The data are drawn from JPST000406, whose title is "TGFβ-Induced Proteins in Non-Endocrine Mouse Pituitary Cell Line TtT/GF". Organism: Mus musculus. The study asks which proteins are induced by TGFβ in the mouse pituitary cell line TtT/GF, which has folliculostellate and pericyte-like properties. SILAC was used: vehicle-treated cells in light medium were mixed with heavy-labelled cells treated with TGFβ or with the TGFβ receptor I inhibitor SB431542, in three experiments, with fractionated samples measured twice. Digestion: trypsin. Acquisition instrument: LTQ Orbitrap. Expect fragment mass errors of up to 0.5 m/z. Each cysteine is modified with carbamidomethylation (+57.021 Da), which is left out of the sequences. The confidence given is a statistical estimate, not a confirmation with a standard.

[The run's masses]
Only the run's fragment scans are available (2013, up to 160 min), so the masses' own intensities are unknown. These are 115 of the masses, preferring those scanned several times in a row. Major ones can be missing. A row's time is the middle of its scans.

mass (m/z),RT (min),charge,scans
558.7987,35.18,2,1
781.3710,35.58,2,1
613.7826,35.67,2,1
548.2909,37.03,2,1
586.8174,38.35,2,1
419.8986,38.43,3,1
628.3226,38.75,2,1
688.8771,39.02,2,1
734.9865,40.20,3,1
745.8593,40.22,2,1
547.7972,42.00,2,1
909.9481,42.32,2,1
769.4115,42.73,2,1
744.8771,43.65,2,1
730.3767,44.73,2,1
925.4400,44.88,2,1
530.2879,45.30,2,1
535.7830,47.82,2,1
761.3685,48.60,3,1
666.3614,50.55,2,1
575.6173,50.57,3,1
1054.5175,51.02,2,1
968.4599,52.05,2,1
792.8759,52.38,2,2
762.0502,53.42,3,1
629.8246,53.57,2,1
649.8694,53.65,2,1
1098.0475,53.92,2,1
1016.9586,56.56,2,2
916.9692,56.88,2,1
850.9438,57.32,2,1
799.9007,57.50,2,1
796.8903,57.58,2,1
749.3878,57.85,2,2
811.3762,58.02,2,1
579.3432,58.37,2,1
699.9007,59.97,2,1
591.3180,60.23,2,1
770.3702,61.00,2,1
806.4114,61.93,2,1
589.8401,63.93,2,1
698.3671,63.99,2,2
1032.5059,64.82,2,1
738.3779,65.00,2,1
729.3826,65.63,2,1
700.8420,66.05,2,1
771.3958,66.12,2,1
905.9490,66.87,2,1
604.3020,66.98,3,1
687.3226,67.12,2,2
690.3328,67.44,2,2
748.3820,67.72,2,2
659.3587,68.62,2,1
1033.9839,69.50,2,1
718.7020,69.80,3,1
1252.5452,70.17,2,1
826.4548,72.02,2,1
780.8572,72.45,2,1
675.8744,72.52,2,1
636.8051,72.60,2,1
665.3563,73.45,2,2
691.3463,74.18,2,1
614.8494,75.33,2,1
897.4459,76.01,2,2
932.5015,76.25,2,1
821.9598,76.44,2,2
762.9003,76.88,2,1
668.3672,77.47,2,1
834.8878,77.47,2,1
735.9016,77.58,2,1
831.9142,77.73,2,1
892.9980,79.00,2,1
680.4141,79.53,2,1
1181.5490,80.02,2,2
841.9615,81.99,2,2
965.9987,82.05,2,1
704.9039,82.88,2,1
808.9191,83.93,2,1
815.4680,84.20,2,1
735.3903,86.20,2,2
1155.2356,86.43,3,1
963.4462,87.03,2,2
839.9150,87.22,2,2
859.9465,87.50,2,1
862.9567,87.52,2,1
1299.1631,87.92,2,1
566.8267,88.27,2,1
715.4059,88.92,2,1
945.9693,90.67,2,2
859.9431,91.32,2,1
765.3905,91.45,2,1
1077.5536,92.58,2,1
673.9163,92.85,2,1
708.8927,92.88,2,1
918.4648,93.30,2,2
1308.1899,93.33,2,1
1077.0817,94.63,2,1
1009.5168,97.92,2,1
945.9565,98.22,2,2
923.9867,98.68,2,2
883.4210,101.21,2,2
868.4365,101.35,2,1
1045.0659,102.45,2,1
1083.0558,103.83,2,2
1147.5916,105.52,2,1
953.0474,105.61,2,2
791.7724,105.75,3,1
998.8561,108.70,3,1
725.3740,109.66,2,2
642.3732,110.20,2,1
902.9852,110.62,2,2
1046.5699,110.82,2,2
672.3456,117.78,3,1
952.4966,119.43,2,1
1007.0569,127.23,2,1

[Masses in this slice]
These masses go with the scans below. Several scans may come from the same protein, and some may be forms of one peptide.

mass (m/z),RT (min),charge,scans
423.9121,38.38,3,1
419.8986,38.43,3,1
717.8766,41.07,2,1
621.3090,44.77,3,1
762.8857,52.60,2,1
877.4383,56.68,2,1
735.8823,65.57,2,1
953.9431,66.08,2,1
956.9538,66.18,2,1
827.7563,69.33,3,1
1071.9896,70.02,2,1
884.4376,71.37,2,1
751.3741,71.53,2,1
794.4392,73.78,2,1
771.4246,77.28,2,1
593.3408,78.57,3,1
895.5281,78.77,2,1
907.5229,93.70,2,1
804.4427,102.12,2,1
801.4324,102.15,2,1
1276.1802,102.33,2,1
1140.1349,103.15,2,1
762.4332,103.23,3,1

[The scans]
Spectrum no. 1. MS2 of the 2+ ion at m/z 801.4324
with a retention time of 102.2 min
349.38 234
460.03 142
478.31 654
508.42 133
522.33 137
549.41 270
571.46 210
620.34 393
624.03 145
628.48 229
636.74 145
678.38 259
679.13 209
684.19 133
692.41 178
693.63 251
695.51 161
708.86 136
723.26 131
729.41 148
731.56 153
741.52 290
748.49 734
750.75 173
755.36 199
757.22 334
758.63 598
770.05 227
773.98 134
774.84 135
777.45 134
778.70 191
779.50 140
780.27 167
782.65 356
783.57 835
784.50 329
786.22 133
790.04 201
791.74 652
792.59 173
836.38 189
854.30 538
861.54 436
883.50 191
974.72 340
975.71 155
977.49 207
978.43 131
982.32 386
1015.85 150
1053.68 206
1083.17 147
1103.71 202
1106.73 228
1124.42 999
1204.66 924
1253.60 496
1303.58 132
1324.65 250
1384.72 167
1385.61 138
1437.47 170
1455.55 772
Peak identities: 349.38 y3 +AMK, 478.31 y4 +E, 549.41 y5 +A, 620.34 y6 +A, 748.49 y7 +Q, 861.54 y8 +I, 974.72 y9 +L, 1103.71 y10 +E, 1204.66 y11 +T, 1303.58 y12 +V, 628.48 b7, 741.52 b8 +L, 1053.68 b11 +IQA, 1253.60 b13 +AE, 1324.65 b14 +A, 1106.73 b12-H2O, 975.71 y9+i
Matches:
- VAGAVTELIQAAEAMK, very high
Protein: Talin-2 (Tln2, Q71LX4)

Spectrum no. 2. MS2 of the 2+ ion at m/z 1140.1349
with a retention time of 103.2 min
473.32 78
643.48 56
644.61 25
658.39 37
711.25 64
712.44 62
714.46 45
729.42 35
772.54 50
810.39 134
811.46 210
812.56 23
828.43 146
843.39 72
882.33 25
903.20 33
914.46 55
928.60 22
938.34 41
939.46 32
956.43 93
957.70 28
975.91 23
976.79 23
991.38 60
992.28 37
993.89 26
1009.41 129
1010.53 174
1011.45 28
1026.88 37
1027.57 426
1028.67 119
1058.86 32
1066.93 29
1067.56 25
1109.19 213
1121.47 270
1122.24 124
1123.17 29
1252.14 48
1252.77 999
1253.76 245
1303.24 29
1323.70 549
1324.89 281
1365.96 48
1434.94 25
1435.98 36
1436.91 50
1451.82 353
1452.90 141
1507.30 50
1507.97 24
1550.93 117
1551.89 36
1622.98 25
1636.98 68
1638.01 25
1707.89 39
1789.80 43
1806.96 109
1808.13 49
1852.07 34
Peak identities: 473.32 y4, 643.48 y6 +AV, 772.54 y7 +E, 843.39 y8 +A, 914.46 y9 +A, 1252.77 y12 +PQL, 1323.70 y13 +A, 1451.82 y14 +Q, 1550.93 y15 +V, 1852.07 y18 +TEA, 658.39 b6, 729.42 b7 +A, 828.43 b8 +V, 956.43 b9 +Q, 1436.91 b14, 1636.98 b16 +AE, 1707.89 b17 +A, 1806.96 b18 +V, 711.25 b7-H2O, 810.39 b8-H2O, 811.46 b8-NH3, 1009.41 b10-H2O, 1010.53 b10-NH3, 928.60 a9, 1027.57 y10 or b10, 644.61 y6+i, 812.56 b8-NH3+i, 1011.45 b10-NH3+i, 1253.76 y12+i, 1324.89 y13+i, 1452.90 y14+i, 1551.89 y15+i, 1638.01 b16+i, 1808.13 b18+i
Matches:
- NTLVTEAVQAPQLAAEAVNVIK, very high
Protein: H/ACA ribonucleoprotein complex subunit DKC1 (Dkc1, Q9ESX5)

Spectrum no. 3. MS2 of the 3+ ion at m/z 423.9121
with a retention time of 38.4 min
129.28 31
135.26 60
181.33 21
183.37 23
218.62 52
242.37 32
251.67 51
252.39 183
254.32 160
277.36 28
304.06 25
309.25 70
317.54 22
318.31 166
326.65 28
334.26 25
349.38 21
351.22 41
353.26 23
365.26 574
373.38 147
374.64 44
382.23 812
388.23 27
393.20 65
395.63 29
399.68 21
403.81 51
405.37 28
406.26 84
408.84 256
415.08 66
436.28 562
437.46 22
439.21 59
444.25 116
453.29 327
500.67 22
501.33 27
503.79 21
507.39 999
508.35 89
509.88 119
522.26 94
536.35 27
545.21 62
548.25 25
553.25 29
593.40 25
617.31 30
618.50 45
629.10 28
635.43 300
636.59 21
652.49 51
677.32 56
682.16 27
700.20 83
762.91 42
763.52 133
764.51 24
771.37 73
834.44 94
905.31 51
Peak identities: 252.39 y2 +AR[+6.0201], 365.26 y3 +L, 436.28 y4 +A, 507.39 y5 +A, 254.32 y5²⁺, 635.43 y6 +Q, 503.79 y9²⁺ +EEL, 393.20 b3 +K[+6.0201]EE, 522.26 b4 +E, 763.52 b6 +LQ, 382.23 b6²⁺, 834.44 b7 +A, 453.29 b8²⁺ +A, 509.88 b9²⁺ +L, 373.38 b6-H2O²⁺, 408.84 b7-H2O²⁺, 444.25 b8-H2O²⁺, 318.31 b5²⁺ or y6²⁺, 437.46 y4+i, 508.35 y5+i, 636.59 y6+i, 764.51 b6+i
Matches:
- K[+6.0201]EEELQAALAR[+6.0201], very high
Protein: Myosin-9 (Myh9, Q8VDD5) (or a close relative)

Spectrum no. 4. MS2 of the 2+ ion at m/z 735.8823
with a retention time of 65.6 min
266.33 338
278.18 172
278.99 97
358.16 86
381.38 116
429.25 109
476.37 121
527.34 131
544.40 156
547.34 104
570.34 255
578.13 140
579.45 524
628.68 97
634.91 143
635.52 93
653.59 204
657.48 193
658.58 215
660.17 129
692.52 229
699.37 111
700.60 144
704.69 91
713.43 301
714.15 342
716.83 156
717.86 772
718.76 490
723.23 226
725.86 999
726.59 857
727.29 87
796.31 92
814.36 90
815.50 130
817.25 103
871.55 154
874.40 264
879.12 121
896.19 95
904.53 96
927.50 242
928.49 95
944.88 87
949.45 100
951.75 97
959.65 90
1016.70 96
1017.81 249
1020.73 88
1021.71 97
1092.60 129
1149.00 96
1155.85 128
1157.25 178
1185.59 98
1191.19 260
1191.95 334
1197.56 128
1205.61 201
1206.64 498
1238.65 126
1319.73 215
Peak identities: 266.33 y2 +IK[+6.0201], 381.38 y3 +D, 544.40 y4 +Y, 657.48 y5 +L, 1020.73 y8 +FTD, 579.45 y9²⁺ +H, 700.60 y11²⁺ +LE, 699.37 b6, 814.36 b7 +D, 927.50 b8 +L, 1205.61 b10 +YD, 527.34 y4-NH3, 570.34 a5, 726.59 precursor-H2O²⁺, 928.49 b8+i
Matches:
- ALEHFTDLYDIK[+6.0201], very high
Protein: Clathrin heavy chain 1 (Cltc, Q68FD5)

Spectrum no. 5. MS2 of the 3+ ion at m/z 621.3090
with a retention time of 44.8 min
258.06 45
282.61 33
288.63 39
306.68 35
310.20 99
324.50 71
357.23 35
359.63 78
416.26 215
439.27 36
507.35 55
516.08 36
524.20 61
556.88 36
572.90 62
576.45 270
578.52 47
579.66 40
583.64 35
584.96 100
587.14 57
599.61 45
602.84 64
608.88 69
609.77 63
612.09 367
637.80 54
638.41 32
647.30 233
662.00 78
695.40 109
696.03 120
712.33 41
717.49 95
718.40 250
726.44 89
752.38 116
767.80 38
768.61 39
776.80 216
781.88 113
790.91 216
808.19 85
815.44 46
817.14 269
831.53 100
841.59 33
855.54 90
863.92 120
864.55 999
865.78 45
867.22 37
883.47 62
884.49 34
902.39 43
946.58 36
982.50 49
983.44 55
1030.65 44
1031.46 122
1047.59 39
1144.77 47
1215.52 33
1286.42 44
Peak identities: 310.20 y2 +ER[+6.0201], 439.27 y3 +E, 576.45 y4 +H, 288.63 y4²⁺, 647.30 y5 +A, 718.40 y6 +A, 831.53 y7 +L, 416.26 y7²⁺, 946.58 y8 +D, 1047.59 y9 +T, 524.20 y9²⁺, 662.00 y11²⁺ +FQ, 726.44 y12²⁺ +E, 790.91 y13²⁺ +E, 864.55 y14²⁺ +F, 815.44 b6, 1031.46 b8 +TD, 572.90 b9²⁺ +L, 1215.52 b10 +A, 712.33 b12²⁺ +AH, 776.80 b13²⁺ +E, 841.59 b14²⁺ +E, 717.49 y12-H2O²⁺, 781.88 y13-H2O²⁺, 855.54 y14-H2O²⁺
Matches:
- K[+6.0201]FEEFQTDLAAHEER[+6.0201], very high
Protein: Spectrin alpha chain, non-erythrocytic 1 (Sptan1, P16546)

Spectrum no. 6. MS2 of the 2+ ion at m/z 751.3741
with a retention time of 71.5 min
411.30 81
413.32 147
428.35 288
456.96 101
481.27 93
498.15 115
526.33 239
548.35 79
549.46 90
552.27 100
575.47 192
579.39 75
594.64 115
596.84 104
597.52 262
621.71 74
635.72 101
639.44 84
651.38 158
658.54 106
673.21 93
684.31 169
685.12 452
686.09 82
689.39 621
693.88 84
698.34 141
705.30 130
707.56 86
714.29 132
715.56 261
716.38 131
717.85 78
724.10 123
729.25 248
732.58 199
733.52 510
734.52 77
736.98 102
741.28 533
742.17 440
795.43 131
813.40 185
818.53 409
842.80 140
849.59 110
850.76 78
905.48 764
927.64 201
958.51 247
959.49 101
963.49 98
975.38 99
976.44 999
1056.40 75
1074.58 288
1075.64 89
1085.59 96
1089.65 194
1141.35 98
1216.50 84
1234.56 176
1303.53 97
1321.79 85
Peak identities: 428.35 y3 +CSR[+6.0201], 575.47 y4 +F, 689.39 y5 +N, 818.53 y6 +E, 905.48 y7 +S, 976.44 y8 +A, 1089.65 y9 +I, 413.32 b4, 526.33 b5 +I, 597.52 b6 +A, 684.31 b7 +S, 813.40 b8 +E, 927.64 b9 +N, 1074.58 b10 +F, 1234.56 b11 +C, 1321.79 b12 +S, 411.30 y3-NH3, 958.51 y8-H2O, 579.39 b6-H2O, 795.43 b8-H2O, 1056.40 b10-H2O, 959.49 y8-H2O+i, 1075.64 b10+i
Matches:
- GLELIASENFCSR[+6.0201], very high
Protein: Serine hydroxymethyltransferase, mitochondrial (Shmt2, Q9CZN7)

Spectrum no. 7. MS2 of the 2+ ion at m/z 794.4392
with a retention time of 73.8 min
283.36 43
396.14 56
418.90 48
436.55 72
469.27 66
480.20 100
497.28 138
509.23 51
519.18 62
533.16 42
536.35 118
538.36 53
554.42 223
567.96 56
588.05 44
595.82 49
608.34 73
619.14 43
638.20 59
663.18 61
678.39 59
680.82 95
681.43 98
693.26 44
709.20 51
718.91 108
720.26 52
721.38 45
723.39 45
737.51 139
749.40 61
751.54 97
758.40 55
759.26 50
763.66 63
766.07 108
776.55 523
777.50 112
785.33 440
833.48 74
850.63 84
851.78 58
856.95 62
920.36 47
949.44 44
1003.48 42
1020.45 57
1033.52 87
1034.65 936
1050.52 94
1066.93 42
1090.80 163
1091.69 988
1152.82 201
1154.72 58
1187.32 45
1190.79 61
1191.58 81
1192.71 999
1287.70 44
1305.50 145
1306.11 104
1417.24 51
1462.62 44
Peak identities: 436.55 y4, 608.34 y6 +GD, 737.51 y7 +E, 850.63 y8 +L, 1034.65 y10 +PS, 1091.69 y11 +G, 1192.71 y12 +T, 766.07 y15²⁺ +PQI, 283.36 b3 +GPQ, 497.28 b5 +IT, 554.42 b6 +G, 1152.82 b12, 480.20 b5-NH3, 536.35 b6-H2O, 785.33 precursor-H2O²⁺, 851.78 y8+i
Matches:
- GPQITGPSLEGDLGLK[+6.0201], very high
Protein: AHNAK nucleoprotein (Ahnak, E9Q616)

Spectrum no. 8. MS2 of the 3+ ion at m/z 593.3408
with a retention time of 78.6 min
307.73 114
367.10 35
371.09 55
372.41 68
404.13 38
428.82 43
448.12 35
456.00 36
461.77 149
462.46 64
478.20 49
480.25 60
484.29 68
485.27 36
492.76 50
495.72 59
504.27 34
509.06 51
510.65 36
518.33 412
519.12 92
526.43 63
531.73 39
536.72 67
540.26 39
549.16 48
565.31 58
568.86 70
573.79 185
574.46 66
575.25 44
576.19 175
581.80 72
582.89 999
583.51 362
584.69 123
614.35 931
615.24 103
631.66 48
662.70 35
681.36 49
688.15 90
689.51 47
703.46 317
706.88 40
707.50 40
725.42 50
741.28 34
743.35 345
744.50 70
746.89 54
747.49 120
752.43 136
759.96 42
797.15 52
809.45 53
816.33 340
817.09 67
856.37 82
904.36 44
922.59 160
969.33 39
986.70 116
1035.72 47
Peak identities: 404.13 y3 +EQK, 614.35 y5 +PI, 307.73 y5²⁺, 743.35 y6 +E, 856.37 y7 +L, 428.82 y7²⁺, 809.45 b7, 922.59 b8 +L, 461.77 b8²⁺, 1035.72 b9 +L, 518.33 b9²⁺, 582.89 b10²⁺ +E, 688.15 b12²⁺ +PI, 752.43 b13²⁺ +E, 816.33 b14²⁺ +Q, 573.79 b10-H2O²⁺, 615.24 y5+i, 744.50 y6+i
Matches:
- EIRPALELLEPIEQK, very high
Protein: Rab GDP dissociation inhibitor beta (Gdi2, Q61598)

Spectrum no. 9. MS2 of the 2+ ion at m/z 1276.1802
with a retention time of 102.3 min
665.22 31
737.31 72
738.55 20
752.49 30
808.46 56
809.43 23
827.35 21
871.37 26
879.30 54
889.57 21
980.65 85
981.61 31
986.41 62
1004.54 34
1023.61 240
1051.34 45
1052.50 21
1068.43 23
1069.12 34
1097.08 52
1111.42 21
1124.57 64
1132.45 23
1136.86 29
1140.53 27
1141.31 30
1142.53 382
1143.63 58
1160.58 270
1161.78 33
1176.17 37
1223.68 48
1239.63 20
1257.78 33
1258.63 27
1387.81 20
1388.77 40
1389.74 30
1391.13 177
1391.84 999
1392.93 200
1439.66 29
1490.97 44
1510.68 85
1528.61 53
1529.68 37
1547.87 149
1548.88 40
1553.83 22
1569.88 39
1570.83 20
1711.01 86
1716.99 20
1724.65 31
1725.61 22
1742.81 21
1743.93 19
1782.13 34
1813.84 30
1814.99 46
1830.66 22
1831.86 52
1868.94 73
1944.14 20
Peak identities: 827.35 y7, 1023.61 y9 +PV, 1223.68 y11 +SL, 1391.84 y13 +PA, 1490.97 y14 +V, 1547.87 y15 +G, 1711.01 y16 +Y, 1782.13 y17 +A, 1868.94 y18 +S, 1097.08 y22²⁺, 1176.17 y24²⁺ +AS, 1004.54 b11, 1160.58 b13 +GV, 1257.78 b14 +P, 1528.61 b17 +ASL, 752.49 b9-H2O, 986.41 b11-H2O, 1142.53 b13-H2O, 1239.63 b14-H2O, 1510.68 b17-H2O, 1387.81 a16, 1143.63 b13-H2O+i, 1258.63 b14+i, 1392.93 y13+i, 1529.68 b17+i, 1548.88 y15+i
Matches:
- VTASGPGLSAYGVPASLPVEFAIDAR[+6.0201], very high
Protein: Filamin-B (Flnb, Q80X90)

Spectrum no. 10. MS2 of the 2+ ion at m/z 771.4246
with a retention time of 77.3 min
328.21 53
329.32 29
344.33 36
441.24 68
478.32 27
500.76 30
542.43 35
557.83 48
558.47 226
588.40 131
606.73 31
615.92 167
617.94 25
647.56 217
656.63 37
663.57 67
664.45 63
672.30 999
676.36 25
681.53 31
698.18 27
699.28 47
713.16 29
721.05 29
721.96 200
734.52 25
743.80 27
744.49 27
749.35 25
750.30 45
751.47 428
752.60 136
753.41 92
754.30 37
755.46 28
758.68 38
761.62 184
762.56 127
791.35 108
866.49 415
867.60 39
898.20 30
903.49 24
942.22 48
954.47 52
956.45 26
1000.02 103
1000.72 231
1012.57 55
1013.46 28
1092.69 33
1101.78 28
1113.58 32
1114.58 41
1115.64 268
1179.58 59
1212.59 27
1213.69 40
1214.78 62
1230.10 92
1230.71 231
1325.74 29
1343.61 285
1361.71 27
Peak identities: 328.21 y2 +FR[+6.0201], 441.24 y3 +L, 588.40 y4 +F, 751.47 y5 +Y, 866.49 y6 +D, 1000.72 y7 +K[+6.0201], 1115.64 y8 +D, 558.47 y8²⁺, 1230.71 y9 +D, 615.92 y9²⁺, 1343.61 y10 +L, 672.30 y10²⁺, 721.96 y11²⁺ +V, 542.43 b5, 676.36 b6 +K[+6.0201], 791.35 b7 +D, 954.47 b8 +Y, 1101.78 b9 +F, 1214.78 b10 +L, 1361.71 b11 +F, 734.52 y5-NH3, 1212.59 y9-H2O, 1213.69 y9-NH3, 1325.74 y10-H2O, 752.60 y5+i, 867.60 y6+i
Matches:
- VVLDDK[+6.0201]DYFLFR[+6.0201], very high
Protein: 10 kDa heat shock protein, mitochondrial (Hspe1, Q64433)

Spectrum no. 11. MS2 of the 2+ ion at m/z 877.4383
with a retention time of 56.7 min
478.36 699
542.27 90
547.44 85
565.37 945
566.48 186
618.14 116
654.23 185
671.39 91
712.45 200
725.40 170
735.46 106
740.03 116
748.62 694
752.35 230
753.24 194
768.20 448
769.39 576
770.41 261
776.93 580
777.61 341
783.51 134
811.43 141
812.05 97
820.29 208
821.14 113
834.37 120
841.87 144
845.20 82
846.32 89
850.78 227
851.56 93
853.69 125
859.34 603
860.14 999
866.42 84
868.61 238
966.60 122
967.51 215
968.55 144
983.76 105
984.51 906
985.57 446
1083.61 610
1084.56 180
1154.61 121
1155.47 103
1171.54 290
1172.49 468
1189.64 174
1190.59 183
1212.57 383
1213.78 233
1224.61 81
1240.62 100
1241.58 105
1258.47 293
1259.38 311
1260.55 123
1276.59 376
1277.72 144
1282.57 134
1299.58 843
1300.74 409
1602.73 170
Peak identities: 478.36 y4, 565.37 y5 +S, 712.45 y6 +F, 769.39 y7 +G, 984.51 y9 +NT, 1083.61 y10 +V, 1212.57 y11 +E, 1299.58 y12 +S, 748.62 y14²⁺ +PV, 776.93 y15²⁺ +G, 542.27 b6, 671.39 b7 +E, 1189.64 b12, 1276.59 b13 +S, 654.23 b7-NH3, 752.35 b8-H2O, 866.42 b9-H2O, 1171.54 b12-H2O, 967.51 b10-H2O or y9-NH3, 868.61 precursor-H2O²⁺, 566.48 y5+i, 1084.56 y10+i, 1277.72 b13+i, 1300.74 y12+i
Matches:
- NSGPVSEVNTGFSPEVK[+6.0201], very high
Protein: Serine/arginine repetitive matrix protein 2 (Srrm2, Q8BTI8)

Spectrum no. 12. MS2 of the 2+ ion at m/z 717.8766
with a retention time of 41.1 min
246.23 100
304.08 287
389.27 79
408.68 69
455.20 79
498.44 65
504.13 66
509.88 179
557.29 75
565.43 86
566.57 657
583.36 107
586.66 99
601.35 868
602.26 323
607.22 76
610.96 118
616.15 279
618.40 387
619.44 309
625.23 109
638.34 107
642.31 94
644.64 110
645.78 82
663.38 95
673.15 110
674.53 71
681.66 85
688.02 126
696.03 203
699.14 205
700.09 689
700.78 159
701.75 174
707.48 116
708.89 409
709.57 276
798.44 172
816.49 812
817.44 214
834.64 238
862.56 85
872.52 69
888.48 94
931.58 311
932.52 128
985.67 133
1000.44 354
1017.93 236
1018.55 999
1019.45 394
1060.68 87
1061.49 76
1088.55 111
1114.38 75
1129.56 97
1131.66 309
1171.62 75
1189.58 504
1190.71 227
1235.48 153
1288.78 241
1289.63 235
Peak identities: 246.23 y2 +VK, 601.35 y5 +PEE, 816.49 y7 +SK, 931.58 y8 +D, 1018.55 y9 +S, 509.88 y9²⁺, 1131.66 y10 +L, 566.57 y10²⁺, 616.15 y11²⁺ +V, 644.64 y12²⁺ +G, 304.08 b3 +FGV, 834.64 b8, 1060.68 b10 +PE, 1189.58 b11 +E, 1288.78 b12 +V, 583.36 y5-H2O, 557.29 y10-H2O²⁺, 1171.62 b11-H2O, 389.27 a4, 708.89 precursor-H2O²⁺, 602.26 y5+i, 932.52 y8+i, 1019.45 y9+i, 1190.71 b11+i, 1289.63 b12+i
Matches:
- FGVLSDSKPEEVK, very high
Protein: Nuclear pore complex protein Nup153 (Nup153, E9Q3G8)

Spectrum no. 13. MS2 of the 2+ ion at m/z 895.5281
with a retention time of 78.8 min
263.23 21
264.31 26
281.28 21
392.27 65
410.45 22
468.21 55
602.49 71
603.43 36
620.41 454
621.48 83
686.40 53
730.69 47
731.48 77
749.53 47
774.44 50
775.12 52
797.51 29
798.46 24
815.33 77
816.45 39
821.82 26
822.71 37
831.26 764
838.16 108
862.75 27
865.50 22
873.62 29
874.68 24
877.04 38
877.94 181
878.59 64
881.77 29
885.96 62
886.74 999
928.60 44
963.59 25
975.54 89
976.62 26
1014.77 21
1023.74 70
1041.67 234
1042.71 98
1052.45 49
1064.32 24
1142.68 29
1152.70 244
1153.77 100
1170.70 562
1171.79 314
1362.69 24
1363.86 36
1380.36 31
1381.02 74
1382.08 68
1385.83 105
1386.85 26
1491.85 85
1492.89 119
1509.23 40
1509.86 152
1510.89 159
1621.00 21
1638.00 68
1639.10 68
Peak identities: 281.28 y2 +QK[+6.0201], 620.41 y5 +PIE, 749.53 y6 +E, 975.54 y8 +LL, 1385.83 y12, 774.44 y13²⁺ +R[+6.0201], 831.26 y14²⁺ +I, 686.40 b6, 928.60 b8 +EL, 1041.67 b9 +L, 1170.70 b10 +E, 1509.86 b13 +PIE, 1638.00 b14 +Q, 263.23 y2-H2O, 392.27 y3-H2O, 602.49 y5-H2O, 731.48 y6-H2O, 797.51 b7-H2O, 1023.74 b9-H2O, 1152.70 b10-H2O, 1363.86 b12-NH3, 1491.85 b13-H2O, 1492.89 b13-NH3, 1621.00 b14-NH3, 1142.68 a10, 886.74 precursor-H2O²⁺, 621.48 y5+i, 976.62 y8+i, 1042.71 b9+i, 1153.77 b10-H2O+i, 1171.79 b10+i, 1386.85 y12+i, 1510.89 b13+i, 1639.10 b14+i
Matches:
- EIR[+6.0201]PALELLEPIEQK[+6.0201], very high
Protein: Rab GDP dissociation inhibitor beta (Gdi2, Q61598)

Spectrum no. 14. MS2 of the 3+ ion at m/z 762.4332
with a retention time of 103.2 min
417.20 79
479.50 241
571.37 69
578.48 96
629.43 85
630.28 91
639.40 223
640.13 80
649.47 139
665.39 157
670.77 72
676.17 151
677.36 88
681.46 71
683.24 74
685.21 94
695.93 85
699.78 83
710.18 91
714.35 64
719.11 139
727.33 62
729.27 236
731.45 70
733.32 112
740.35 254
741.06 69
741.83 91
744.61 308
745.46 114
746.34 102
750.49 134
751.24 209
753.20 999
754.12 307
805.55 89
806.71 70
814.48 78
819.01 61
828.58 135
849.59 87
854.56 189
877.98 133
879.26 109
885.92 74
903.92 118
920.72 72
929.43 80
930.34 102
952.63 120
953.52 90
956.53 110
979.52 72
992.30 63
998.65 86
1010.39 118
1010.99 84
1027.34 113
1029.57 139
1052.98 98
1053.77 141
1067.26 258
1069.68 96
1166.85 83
Relative to scan 2, the neutral mass is about 6.02 Da heavier. Shared peaks include that scan's b8 and b9. Moved by the same mass: scan 2's y4 to 479.50, y6 to 649.47, y8 to 849.59.
Peak identities: 479.50 y4, 578.48 y5 +V, 649.47 y6 +A, 849.59 y8 +AE, 665.39 y13²⁺, 814.48 y16²⁺ +AVQ, 879.26 y17²⁺ +E, 929.43 y18²⁺ +T, 828.58 b8, 956.53 b9 +Q, 719.11 b14²⁺, 819.01 b16²⁺ +AE, 854.56 b17²⁺ +A, 903.92 b18²⁺ +V, 1067.26 b21²⁺ +NVI, 630.28 y12²⁺ or a6, 729.27 b7 or y14²⁺
Matches:
- NTLVTEAVQAPQLAAEAVNVIK[+6.0201], very high
Protein: H/ACA ribonucleoprotein complex subunit DKC1 (Dkc1, Q9ESX5)

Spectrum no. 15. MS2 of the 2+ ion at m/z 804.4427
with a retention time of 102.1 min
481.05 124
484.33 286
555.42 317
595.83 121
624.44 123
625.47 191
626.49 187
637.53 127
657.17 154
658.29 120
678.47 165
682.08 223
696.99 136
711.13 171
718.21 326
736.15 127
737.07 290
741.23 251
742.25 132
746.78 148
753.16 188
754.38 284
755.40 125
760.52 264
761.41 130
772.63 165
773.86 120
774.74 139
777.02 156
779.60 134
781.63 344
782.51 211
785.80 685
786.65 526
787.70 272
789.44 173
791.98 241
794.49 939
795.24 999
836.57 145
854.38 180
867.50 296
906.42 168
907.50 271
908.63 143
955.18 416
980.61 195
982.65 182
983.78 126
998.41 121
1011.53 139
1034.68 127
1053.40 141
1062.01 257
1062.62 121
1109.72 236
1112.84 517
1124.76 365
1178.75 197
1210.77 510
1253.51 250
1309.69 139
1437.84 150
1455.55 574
Relative to scan 1, this peptide measures about 6.02 Da heavier. Moved by the same mass: that scan's y4 to 484.33, y5 to 555.42, y7 to 754.38, y8 to 867.50, y9 to 980.61.
Peak identities: 484.33 y4, 555.42 y5 +A, 754.38 y7 +QA, 867.50 y8 +I, 980.61 y9 +L, 1109.72 y10 +E, 1210.77 y11 +T, 1309.69 y12 +V, 1437.84 y14 +GA, 854.38 b9, 982.65 b10 +Q, 1124.76 b12 +AA, 836.57 b9-H2O, 795.24 precursor-H2O²⁺, 755.40 y7+i, 983.78 b10+i
Matches:
- VAGAVTELIQAAEAMK[+6.0201], very high
Protein: Talin-2 (Tln2, Q71LX4)

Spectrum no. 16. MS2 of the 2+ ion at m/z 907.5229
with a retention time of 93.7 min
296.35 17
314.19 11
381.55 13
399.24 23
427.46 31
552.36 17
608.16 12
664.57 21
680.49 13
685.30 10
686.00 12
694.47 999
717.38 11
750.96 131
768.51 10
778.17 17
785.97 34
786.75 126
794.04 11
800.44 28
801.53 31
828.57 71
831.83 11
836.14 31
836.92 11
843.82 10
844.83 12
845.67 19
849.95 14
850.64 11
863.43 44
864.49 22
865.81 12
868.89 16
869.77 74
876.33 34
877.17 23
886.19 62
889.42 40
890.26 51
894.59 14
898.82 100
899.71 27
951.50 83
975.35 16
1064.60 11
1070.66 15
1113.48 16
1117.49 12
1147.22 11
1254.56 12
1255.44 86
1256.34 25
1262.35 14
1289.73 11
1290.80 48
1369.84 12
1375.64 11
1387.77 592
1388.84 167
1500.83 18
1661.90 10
Peak identities: 951.50 y9, 1290.80 y12 +PEL, 1387.77 y13 +P, 694.47 y13²⁺, 750.96 y14²⁺ +L, 800.44 y15²⁺ +V, 427.46 b4, 863.43 b8, 876.33 y8-H2O, 399.24 a4, 898.82 precursor-H2O²⁺, 864.49 b8+i, 877.17 y8-H2O+i, 1388.84 y13+i
Matches:
- LTVLPPELGNLDLTGQK[+6.0201], very high
Protein: Ras suppressor protein 1 (Rsu1, Q01730)

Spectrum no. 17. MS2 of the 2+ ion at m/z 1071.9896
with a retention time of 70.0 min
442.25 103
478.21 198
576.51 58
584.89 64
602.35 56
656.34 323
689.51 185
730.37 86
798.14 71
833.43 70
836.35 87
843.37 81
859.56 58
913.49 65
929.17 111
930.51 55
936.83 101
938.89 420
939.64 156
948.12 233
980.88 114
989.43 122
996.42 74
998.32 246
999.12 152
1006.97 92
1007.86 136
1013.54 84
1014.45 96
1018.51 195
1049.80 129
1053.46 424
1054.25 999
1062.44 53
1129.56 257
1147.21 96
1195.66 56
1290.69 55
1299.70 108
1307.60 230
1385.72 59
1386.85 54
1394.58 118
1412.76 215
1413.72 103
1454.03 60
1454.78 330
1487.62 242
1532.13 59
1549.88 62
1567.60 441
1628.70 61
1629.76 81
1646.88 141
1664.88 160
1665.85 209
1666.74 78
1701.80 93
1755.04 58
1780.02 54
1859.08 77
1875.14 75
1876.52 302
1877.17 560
Peak identities: 442.25 y3 +TCR[+6.0201], 656.34 y5 +TL, 1018.51 y8 +SCD, 1307.60 y10 +CE, 1454.78 y11 +F, 1567.60 y12 +L, 1780.02 y14 +LV, 1877.17 y15 +P, 938.89 y15²⁺, 576.51 b5, 689.51 b6 +L, 836.35 b7 +F, 996.42 b8 +C, 1487.62 b12, 1701.80 b14 +TL, 913.49 y7-H2O, 1129.56 y9-H2O, 1290.69 y10-NH3, 1549.88 y12-H2O, 1859.08 y15-H2O, 1195.66 b10-NH3
Matches:
- HEPLVLFCESCDTLTCR[+6.0201], very high
Protein: Transcription intermediary factor 1-beta (Trim28, Q62318)

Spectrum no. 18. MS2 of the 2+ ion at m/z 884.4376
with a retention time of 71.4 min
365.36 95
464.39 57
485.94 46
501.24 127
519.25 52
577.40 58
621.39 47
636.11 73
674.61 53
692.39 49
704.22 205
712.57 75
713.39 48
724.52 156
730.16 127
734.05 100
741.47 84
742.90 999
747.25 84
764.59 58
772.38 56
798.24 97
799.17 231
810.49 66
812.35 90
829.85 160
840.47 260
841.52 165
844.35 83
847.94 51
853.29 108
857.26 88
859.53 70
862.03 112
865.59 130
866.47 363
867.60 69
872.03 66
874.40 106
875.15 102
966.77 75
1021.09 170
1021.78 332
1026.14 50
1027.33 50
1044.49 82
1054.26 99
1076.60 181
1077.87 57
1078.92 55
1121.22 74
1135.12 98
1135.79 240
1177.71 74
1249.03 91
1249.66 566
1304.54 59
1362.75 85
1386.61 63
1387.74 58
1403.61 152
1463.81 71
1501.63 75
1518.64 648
Peak identities: 365.36 y3 +DPK[+6.0201], 464.39 y4 +V, 577.40 y5 +I, 724.52 y6 +F, 853.29 y7 +E, 1021.78 y9 +PA, 1135.79 y10 +N, 1249.66 y11 +N, 1362.75 y12 +I, 1463.81 y13 +T, 812.35 y14²⁺ +C, 519.25 b5, 747.25 b7 +NN, 844.35 b8 +P, 1044.49 b10 +AE, 1304.54 b12 +FI, 1403.61 b13 +V, 1518.64 b14 +D, 501.24 b5-H2O, 730.16 b7-NH3, 1027.33 b10-NH3, 1386.61 b13-NH3, 1501.63 b14-NH3, 875.15 precursor-H2O²⁺, 1387.74 b13-NH3+i
Matches:
- SGCTINNPAEFIVDPK[+6.0201], very high
Protein: Filamin-B (Flnb, Q80X90)

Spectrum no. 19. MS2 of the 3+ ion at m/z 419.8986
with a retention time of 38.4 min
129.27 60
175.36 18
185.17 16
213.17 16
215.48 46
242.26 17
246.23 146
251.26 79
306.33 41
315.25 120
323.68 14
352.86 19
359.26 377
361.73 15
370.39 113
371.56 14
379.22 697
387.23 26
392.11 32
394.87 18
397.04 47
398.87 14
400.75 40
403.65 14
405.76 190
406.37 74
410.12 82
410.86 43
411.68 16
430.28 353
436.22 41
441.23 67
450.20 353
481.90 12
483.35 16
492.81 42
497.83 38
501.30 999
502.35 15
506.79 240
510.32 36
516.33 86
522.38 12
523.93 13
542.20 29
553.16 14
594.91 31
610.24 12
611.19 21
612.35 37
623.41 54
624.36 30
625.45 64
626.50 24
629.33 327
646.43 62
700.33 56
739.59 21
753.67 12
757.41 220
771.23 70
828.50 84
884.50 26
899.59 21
Peak identities: 246.23 y2 +AR, 359.26 y3 +L, 430.28 y4 +A, 501.30 y5 +A, 251.26 y5²⁺, 436.22 y8²⁺ +ELQ, 387.23 b3 +KEE, 516.33 b4 +E, 757.41 b6 +LQ, 379.22 b6²⁺, 828.50 b7 +A, 899.59 b8 +A, 450.20 b8²⁺, 506.79 b9²⁺ +L, 370.39 b6-H2O²⁺, 405.76 b7-H2O²⁺, 441.23 b8-H2O²⁺, 497.83 b9-H2O²⁺, 315.25 y6²⁺ or b5²⁺, 629.33 b5 or y6, 502.35 y5+i
Matches:
- KEEELQAALAR, very high
Protein: Myosin-9 (Myh9, Q8VDD5) (or a close relative)

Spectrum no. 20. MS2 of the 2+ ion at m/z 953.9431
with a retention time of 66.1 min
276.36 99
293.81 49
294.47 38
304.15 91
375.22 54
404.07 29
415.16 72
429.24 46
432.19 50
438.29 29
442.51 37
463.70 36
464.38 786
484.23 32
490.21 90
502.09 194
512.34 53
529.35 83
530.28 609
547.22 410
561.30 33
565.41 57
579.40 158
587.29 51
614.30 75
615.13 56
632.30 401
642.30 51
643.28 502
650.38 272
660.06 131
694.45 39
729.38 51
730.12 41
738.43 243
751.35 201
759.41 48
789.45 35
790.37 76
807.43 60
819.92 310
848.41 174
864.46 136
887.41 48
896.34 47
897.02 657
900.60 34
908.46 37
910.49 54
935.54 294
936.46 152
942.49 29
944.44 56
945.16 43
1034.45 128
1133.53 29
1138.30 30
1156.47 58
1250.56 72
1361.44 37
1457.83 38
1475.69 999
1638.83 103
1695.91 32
Peak identities: 565.41 y4, 694.45 y5 +E, 751.35 y6 +G, 864.46 y7 +L, 1034.45 y9 +GL, 1250.56 y11 +SE, 1475.69 y13 +PQ, 738.43 y13²⁺, 1638.83 y14 +Y, 819.92 y14²⁺, 1695.91 y15 +G, 848.41 y15²⁺, 897.02 y16²⁺ +P, 432.19 b4, 529.35 b5 +P, 1156.47 b11, 547.22 y4-H2O, 1457.83 y13-H2O, 729.38 y13-H2O²⁺, 415.16 b4-NH3, 512.34 b5-NH3, 945.16 precursor-H2O²⁺
Matches:
- NPGYPQSEGLLGECMVR, very high
Protein: Endophilin-A2 (Sh3gl1, Q62419)

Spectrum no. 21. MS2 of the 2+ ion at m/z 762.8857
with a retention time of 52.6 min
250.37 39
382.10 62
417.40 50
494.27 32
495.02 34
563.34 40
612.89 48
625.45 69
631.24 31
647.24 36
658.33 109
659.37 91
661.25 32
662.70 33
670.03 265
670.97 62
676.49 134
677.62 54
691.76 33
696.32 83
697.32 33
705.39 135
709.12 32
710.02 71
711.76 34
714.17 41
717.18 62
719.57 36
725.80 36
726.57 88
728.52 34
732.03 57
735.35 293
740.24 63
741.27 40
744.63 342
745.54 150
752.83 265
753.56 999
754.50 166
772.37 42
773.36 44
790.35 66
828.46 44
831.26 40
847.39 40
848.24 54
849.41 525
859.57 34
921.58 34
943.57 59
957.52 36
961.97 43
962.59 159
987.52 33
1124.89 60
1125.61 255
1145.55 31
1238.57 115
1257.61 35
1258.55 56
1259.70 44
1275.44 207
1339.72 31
Peak identities: 250.37 y2 +PK[+6.0201], 735.35 y7, 849.41 y8 +N, 962.59 y9 +L, 1125.61 y10 +Y, 1238.57 y11 +L, 1339.72 y12 +T, 676.49 b6, 790.35 b7 +N, 1275.44 b12, 382.10 b4-H2O, 658.33 b6-H2O, 772.37 b7-H2O, 773.36 b7-NH3, 957.52 b9-NH3, 1257.61 b12-H2O, 1258.55 b12-NH3, 753.56 precursor-H2O²⁺, 677.62 b6+i, 1259.70 b12-NH3+i
Matches:
- NATLYLNPSDGEPK[+6.0201], very high
Protein: Advillin (Avil, O88398)

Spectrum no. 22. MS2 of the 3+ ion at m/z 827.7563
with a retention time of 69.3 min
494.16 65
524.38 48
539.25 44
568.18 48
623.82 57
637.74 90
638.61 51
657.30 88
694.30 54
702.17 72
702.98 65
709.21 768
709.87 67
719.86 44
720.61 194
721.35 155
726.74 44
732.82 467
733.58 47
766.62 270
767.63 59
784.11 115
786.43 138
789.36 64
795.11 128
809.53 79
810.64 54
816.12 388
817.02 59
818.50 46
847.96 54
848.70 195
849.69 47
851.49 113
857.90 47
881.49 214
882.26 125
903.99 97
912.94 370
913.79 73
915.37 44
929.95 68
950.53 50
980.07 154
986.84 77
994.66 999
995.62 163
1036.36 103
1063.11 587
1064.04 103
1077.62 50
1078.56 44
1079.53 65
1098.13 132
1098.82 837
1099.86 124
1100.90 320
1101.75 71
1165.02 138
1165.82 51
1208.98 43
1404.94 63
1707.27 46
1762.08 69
Peak identities: 524.38 y4, 720.61 y6 +PV, 851.49 y7 +M, 950.53 y8 +V, 1079.53 y9 +E, 1404.94 y12 +PVE, 784.11 y13²⁺ +R[+6.0201], 848.70 y14²⁺ +E, 912.94 y15²⁺ +E, 994.66 y16²⁺ +Y, 1063.11 y17²⁺ +H, 709.21 y17³⁺, 1098.82 y18²⁺ +A, 732.82 y18³⁺, 795.11 y19³⁺ +W, 494.16 b4, 657.30 b5 +Y, 786.43 b6 +E, 915.37 b7 +E, 1077.62 b8 +R[+6.0201], 539.25 b8²⁺, 637.74 b10²⁺ +PV, 702.17 b11²⁺ +E, 766.62 b12²⁺ +E, 816.12 b13²⁺ +V, 1762.08 b14 +M, 881.49 b14²⁺, 929.95 b15²⁺ +P, 1036.36 b17²⁺ +VL, 1100.90 b18²⁺ +E, 1165.02 b19²⁺ +E, 903.99 y15-H2O²⁺
Matches:
- VWAHYEER[+6.0201]PVEEVMPVLEEK[+6.0201], very high
Protein: Staphylococcal nuclease domain-containing protein 1 (Snd1, Q78PY7)

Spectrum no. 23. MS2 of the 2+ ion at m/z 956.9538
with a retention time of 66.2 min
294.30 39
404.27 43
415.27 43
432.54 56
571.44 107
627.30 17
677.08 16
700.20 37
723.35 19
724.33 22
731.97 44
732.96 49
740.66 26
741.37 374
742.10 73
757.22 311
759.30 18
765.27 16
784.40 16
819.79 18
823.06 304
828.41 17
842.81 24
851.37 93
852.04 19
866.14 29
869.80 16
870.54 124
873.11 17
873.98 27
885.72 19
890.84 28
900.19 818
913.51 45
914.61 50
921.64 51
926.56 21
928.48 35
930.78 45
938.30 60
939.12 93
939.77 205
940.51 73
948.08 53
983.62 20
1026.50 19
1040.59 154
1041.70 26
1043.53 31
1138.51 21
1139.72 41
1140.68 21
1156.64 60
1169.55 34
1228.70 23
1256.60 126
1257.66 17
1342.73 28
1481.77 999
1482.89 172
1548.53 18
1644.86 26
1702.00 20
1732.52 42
Compared with scan 20, the neutral mass is about 6.02 Da heavier. The peaks in common include scan 20's b11. Shifted by that mass: that scan's y4 to 571.44, y5 to 700.20, y6 to 757.22, y7 to 870.54, y9 to 1040.59.
Peak identities: 571.44 y4, 700.20 y5 +E, 757.22 y6 +G, 870.54 y7 +L, 983.62 y8 +L, 1040.59 y9 +G, 1169.55 y10 +E, 1256.60 y11 +S, 1481.77 y13 +PQ, 741.37 y13²⁺, 1644.86 y14 +Y, 823.06 y14²⁺, 1702.00 y15 +G, 851.37 y15²⁺, 900.19 y16²⁺ +P, 1043.53 b10, 1156.64 b11 +L, 1342.73 b13 +GE, 415.27 b4-NH3, 913.51 b9-NH3, 1026.50 b10-NH3, 1138.51 b11-H2O, 1139.72 b11-NH3, 404.27 a4, 948.08 precursor-H2O²⁺, 1041.70 y9+i, 1140.68 b11-NH3+i, 1257.66 y11+i, 1482.89 y13+i
Matches:
- NPGYPQSEGLLGECMVR[+6.0201], very high
Protein: Endophilin-A2 (Sh3gl1, Q62419)

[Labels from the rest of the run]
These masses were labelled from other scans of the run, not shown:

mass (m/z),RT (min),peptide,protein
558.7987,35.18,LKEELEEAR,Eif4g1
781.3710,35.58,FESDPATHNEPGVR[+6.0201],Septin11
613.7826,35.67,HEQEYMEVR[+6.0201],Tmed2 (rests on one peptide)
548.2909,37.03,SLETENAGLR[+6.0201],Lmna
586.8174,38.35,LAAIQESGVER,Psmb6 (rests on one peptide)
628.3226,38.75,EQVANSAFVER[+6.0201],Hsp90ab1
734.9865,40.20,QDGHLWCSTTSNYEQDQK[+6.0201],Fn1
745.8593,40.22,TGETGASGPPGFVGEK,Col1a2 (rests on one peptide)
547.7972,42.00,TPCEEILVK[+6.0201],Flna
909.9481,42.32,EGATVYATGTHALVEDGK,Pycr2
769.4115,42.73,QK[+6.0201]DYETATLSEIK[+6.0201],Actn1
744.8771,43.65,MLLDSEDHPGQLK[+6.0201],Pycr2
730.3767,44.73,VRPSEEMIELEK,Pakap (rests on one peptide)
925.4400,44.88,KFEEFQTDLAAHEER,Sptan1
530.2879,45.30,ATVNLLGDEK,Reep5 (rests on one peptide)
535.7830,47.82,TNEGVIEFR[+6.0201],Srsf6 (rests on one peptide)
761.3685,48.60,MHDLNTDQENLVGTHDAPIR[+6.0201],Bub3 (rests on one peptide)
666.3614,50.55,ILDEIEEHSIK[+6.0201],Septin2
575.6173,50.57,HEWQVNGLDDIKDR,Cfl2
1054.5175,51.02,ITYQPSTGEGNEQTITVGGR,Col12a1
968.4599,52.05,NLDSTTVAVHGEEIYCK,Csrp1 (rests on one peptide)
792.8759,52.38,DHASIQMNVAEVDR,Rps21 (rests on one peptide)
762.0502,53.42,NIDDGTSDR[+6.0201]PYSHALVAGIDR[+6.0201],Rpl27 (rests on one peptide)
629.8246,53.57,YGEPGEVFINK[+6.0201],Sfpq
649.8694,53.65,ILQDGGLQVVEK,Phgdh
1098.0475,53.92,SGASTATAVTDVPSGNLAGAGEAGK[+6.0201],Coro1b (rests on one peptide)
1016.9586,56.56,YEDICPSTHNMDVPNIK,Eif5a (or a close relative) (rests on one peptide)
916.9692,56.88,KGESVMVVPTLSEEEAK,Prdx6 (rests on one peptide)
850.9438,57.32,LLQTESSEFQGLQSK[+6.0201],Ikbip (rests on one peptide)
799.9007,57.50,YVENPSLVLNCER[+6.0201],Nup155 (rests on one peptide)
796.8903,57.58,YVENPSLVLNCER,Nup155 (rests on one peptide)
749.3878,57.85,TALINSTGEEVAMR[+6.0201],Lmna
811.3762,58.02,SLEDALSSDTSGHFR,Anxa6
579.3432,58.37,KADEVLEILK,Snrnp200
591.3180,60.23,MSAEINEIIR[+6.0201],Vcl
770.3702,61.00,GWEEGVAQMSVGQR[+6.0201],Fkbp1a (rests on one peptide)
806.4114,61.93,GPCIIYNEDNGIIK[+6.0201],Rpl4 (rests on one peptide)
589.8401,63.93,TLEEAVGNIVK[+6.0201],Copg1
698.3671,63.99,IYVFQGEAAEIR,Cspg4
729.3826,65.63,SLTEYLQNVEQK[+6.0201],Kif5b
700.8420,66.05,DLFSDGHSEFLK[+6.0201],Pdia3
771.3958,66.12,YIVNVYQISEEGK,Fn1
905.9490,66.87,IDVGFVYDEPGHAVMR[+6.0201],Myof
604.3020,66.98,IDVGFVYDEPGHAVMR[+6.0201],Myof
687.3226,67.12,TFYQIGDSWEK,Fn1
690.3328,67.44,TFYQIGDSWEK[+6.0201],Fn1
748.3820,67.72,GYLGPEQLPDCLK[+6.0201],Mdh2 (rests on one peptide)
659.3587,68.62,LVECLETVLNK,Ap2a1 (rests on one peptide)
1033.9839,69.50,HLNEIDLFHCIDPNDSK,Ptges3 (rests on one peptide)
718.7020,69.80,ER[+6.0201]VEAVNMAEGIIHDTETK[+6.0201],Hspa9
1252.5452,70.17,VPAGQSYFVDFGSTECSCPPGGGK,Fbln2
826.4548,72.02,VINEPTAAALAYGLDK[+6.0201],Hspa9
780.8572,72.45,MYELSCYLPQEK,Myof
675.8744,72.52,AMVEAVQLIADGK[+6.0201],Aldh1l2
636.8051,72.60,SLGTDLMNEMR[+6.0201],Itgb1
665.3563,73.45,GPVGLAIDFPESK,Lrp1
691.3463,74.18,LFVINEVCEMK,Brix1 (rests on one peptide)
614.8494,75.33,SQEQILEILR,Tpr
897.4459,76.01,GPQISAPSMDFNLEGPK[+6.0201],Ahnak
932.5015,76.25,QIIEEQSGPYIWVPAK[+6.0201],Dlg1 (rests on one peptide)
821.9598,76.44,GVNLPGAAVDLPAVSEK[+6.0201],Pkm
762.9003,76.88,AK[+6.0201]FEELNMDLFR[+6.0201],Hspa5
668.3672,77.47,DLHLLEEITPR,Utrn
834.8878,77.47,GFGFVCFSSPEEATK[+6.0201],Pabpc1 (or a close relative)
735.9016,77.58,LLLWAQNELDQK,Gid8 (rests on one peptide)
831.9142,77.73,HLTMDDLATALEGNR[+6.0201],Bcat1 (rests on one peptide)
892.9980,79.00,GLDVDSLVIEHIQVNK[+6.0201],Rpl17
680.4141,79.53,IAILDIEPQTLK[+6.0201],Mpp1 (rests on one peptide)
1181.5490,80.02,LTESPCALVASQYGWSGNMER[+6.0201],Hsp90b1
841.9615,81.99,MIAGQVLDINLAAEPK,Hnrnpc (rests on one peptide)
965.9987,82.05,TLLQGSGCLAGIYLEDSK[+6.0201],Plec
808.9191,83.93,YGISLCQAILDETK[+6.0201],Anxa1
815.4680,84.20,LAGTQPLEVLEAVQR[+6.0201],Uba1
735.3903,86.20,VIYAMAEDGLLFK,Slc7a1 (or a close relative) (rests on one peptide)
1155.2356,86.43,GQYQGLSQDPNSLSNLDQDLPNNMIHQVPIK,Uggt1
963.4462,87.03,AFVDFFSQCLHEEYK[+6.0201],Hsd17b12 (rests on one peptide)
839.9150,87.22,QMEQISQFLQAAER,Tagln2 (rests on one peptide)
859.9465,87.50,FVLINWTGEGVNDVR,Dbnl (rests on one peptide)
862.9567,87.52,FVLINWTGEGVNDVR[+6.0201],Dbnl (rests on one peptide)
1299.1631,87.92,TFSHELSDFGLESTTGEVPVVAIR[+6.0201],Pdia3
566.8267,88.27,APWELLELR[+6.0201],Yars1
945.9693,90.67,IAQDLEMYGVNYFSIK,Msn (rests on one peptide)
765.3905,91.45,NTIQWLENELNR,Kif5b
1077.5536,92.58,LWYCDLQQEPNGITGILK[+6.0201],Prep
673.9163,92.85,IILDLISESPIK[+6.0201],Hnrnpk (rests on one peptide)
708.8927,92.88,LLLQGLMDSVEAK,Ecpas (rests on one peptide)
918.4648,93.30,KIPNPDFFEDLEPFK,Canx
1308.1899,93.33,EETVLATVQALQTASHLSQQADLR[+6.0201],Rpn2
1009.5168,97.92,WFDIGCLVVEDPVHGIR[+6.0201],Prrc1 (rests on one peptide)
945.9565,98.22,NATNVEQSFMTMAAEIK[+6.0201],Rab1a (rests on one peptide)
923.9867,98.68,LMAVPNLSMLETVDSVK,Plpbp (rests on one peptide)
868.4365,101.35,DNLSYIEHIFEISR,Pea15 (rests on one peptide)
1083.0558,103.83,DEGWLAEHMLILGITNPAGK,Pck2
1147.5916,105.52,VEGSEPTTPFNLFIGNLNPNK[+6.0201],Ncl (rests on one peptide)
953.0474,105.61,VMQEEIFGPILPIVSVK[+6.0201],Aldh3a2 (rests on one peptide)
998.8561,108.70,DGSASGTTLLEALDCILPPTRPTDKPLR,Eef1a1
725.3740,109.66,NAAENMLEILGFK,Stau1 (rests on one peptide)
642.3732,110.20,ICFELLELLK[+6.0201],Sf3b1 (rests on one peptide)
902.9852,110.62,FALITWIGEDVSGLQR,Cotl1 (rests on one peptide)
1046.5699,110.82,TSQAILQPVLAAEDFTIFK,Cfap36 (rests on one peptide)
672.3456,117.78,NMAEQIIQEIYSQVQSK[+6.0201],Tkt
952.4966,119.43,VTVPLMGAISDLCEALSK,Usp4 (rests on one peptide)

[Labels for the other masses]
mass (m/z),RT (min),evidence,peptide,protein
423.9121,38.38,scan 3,K[+6.0201]EEELQAALAR[+6.0201],Myh9 (or a close relative)
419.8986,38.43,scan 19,KEEELQAALAR,Myh9 (or a close relative)
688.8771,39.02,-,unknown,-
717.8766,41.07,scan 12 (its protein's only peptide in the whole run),FGVLSDSKPEEVK,Nup153 (rests on one peptide)
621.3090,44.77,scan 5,K[+6.0201]FEEFQTDLAAHEER[+6.0201],Sptan1
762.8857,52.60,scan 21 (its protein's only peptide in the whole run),NATLYLNPSDGEPK[+6.0201],Avil (rests on one peptide)
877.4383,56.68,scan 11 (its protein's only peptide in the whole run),NSGPVSEVNTGFSPEVK[+6.0201],Srrm2 (rests on one peptide)
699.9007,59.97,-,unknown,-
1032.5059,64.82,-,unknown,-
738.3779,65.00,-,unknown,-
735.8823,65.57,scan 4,ALEHFTDLYDIK[+6.0201],Cltc
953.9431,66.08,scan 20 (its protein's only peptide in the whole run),NPGYPQSEGLLGECMVR,Sh3gl1 (rests on one peptide)
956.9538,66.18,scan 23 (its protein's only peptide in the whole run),NPGYPQSEGLLGECMVR[+6.0201],Sh3gl1 (rests on one peptide)
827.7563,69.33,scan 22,VWAHYEER[+6.0201]PVEEVMPVLEEK[+6.0201],Snd1
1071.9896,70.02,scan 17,HEPLVLFCESCDTLTCR[+6.0201],Trim28
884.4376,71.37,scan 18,SGCTINNPAEFIVDPK[+6.0201],Flnb
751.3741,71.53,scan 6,GLELIASENFCSR[+6.0201],Shmt2
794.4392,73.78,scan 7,GPQITGPSLEGDLGLK[+6.0201],Ahnak
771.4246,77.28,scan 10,VVLDDK[+6.0201]DYFLFR[+6.0201],Hspe1
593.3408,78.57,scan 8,EIRPALELLEPIEQK,Gdi2
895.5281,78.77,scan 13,EIR[+6.0201]PALELLEPIEQK[+6.0201],Gdi2
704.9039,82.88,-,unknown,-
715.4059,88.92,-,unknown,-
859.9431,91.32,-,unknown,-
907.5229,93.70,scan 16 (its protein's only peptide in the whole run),LTVLPPELGNLDLTGQK[+6.0201],Rsu1 (rests on one peptide)
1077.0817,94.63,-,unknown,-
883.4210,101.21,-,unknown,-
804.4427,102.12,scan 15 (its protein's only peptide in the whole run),VAGAVTELIQAAEAMK[+6.0201],Tln2 (rests on one peptide)
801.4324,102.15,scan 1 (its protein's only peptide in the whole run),VAGAVTELIQAAEAMK,Tln2 (rests on one peptide)
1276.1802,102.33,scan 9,VTASGPGLSAYGVPASLPVEFAIDAR[+6.0201],Flnb
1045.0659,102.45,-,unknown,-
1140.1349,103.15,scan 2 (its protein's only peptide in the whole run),NTLVTEAVQAPQLAAEAVNVIK,Dkc1 (rests on one peptide)
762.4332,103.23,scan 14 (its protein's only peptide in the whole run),NTLVTEAVQAPQLAAEAVNVIK[+6.0201],Dkc1 (rests on one peptide)
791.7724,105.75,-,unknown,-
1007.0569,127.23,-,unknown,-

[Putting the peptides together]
- Scans 9 and 18: 2 peptides of Filamin-B (Flnb, Q80X90). These scans cover residues 658-673 and 1520-1545 of its 2602 residues.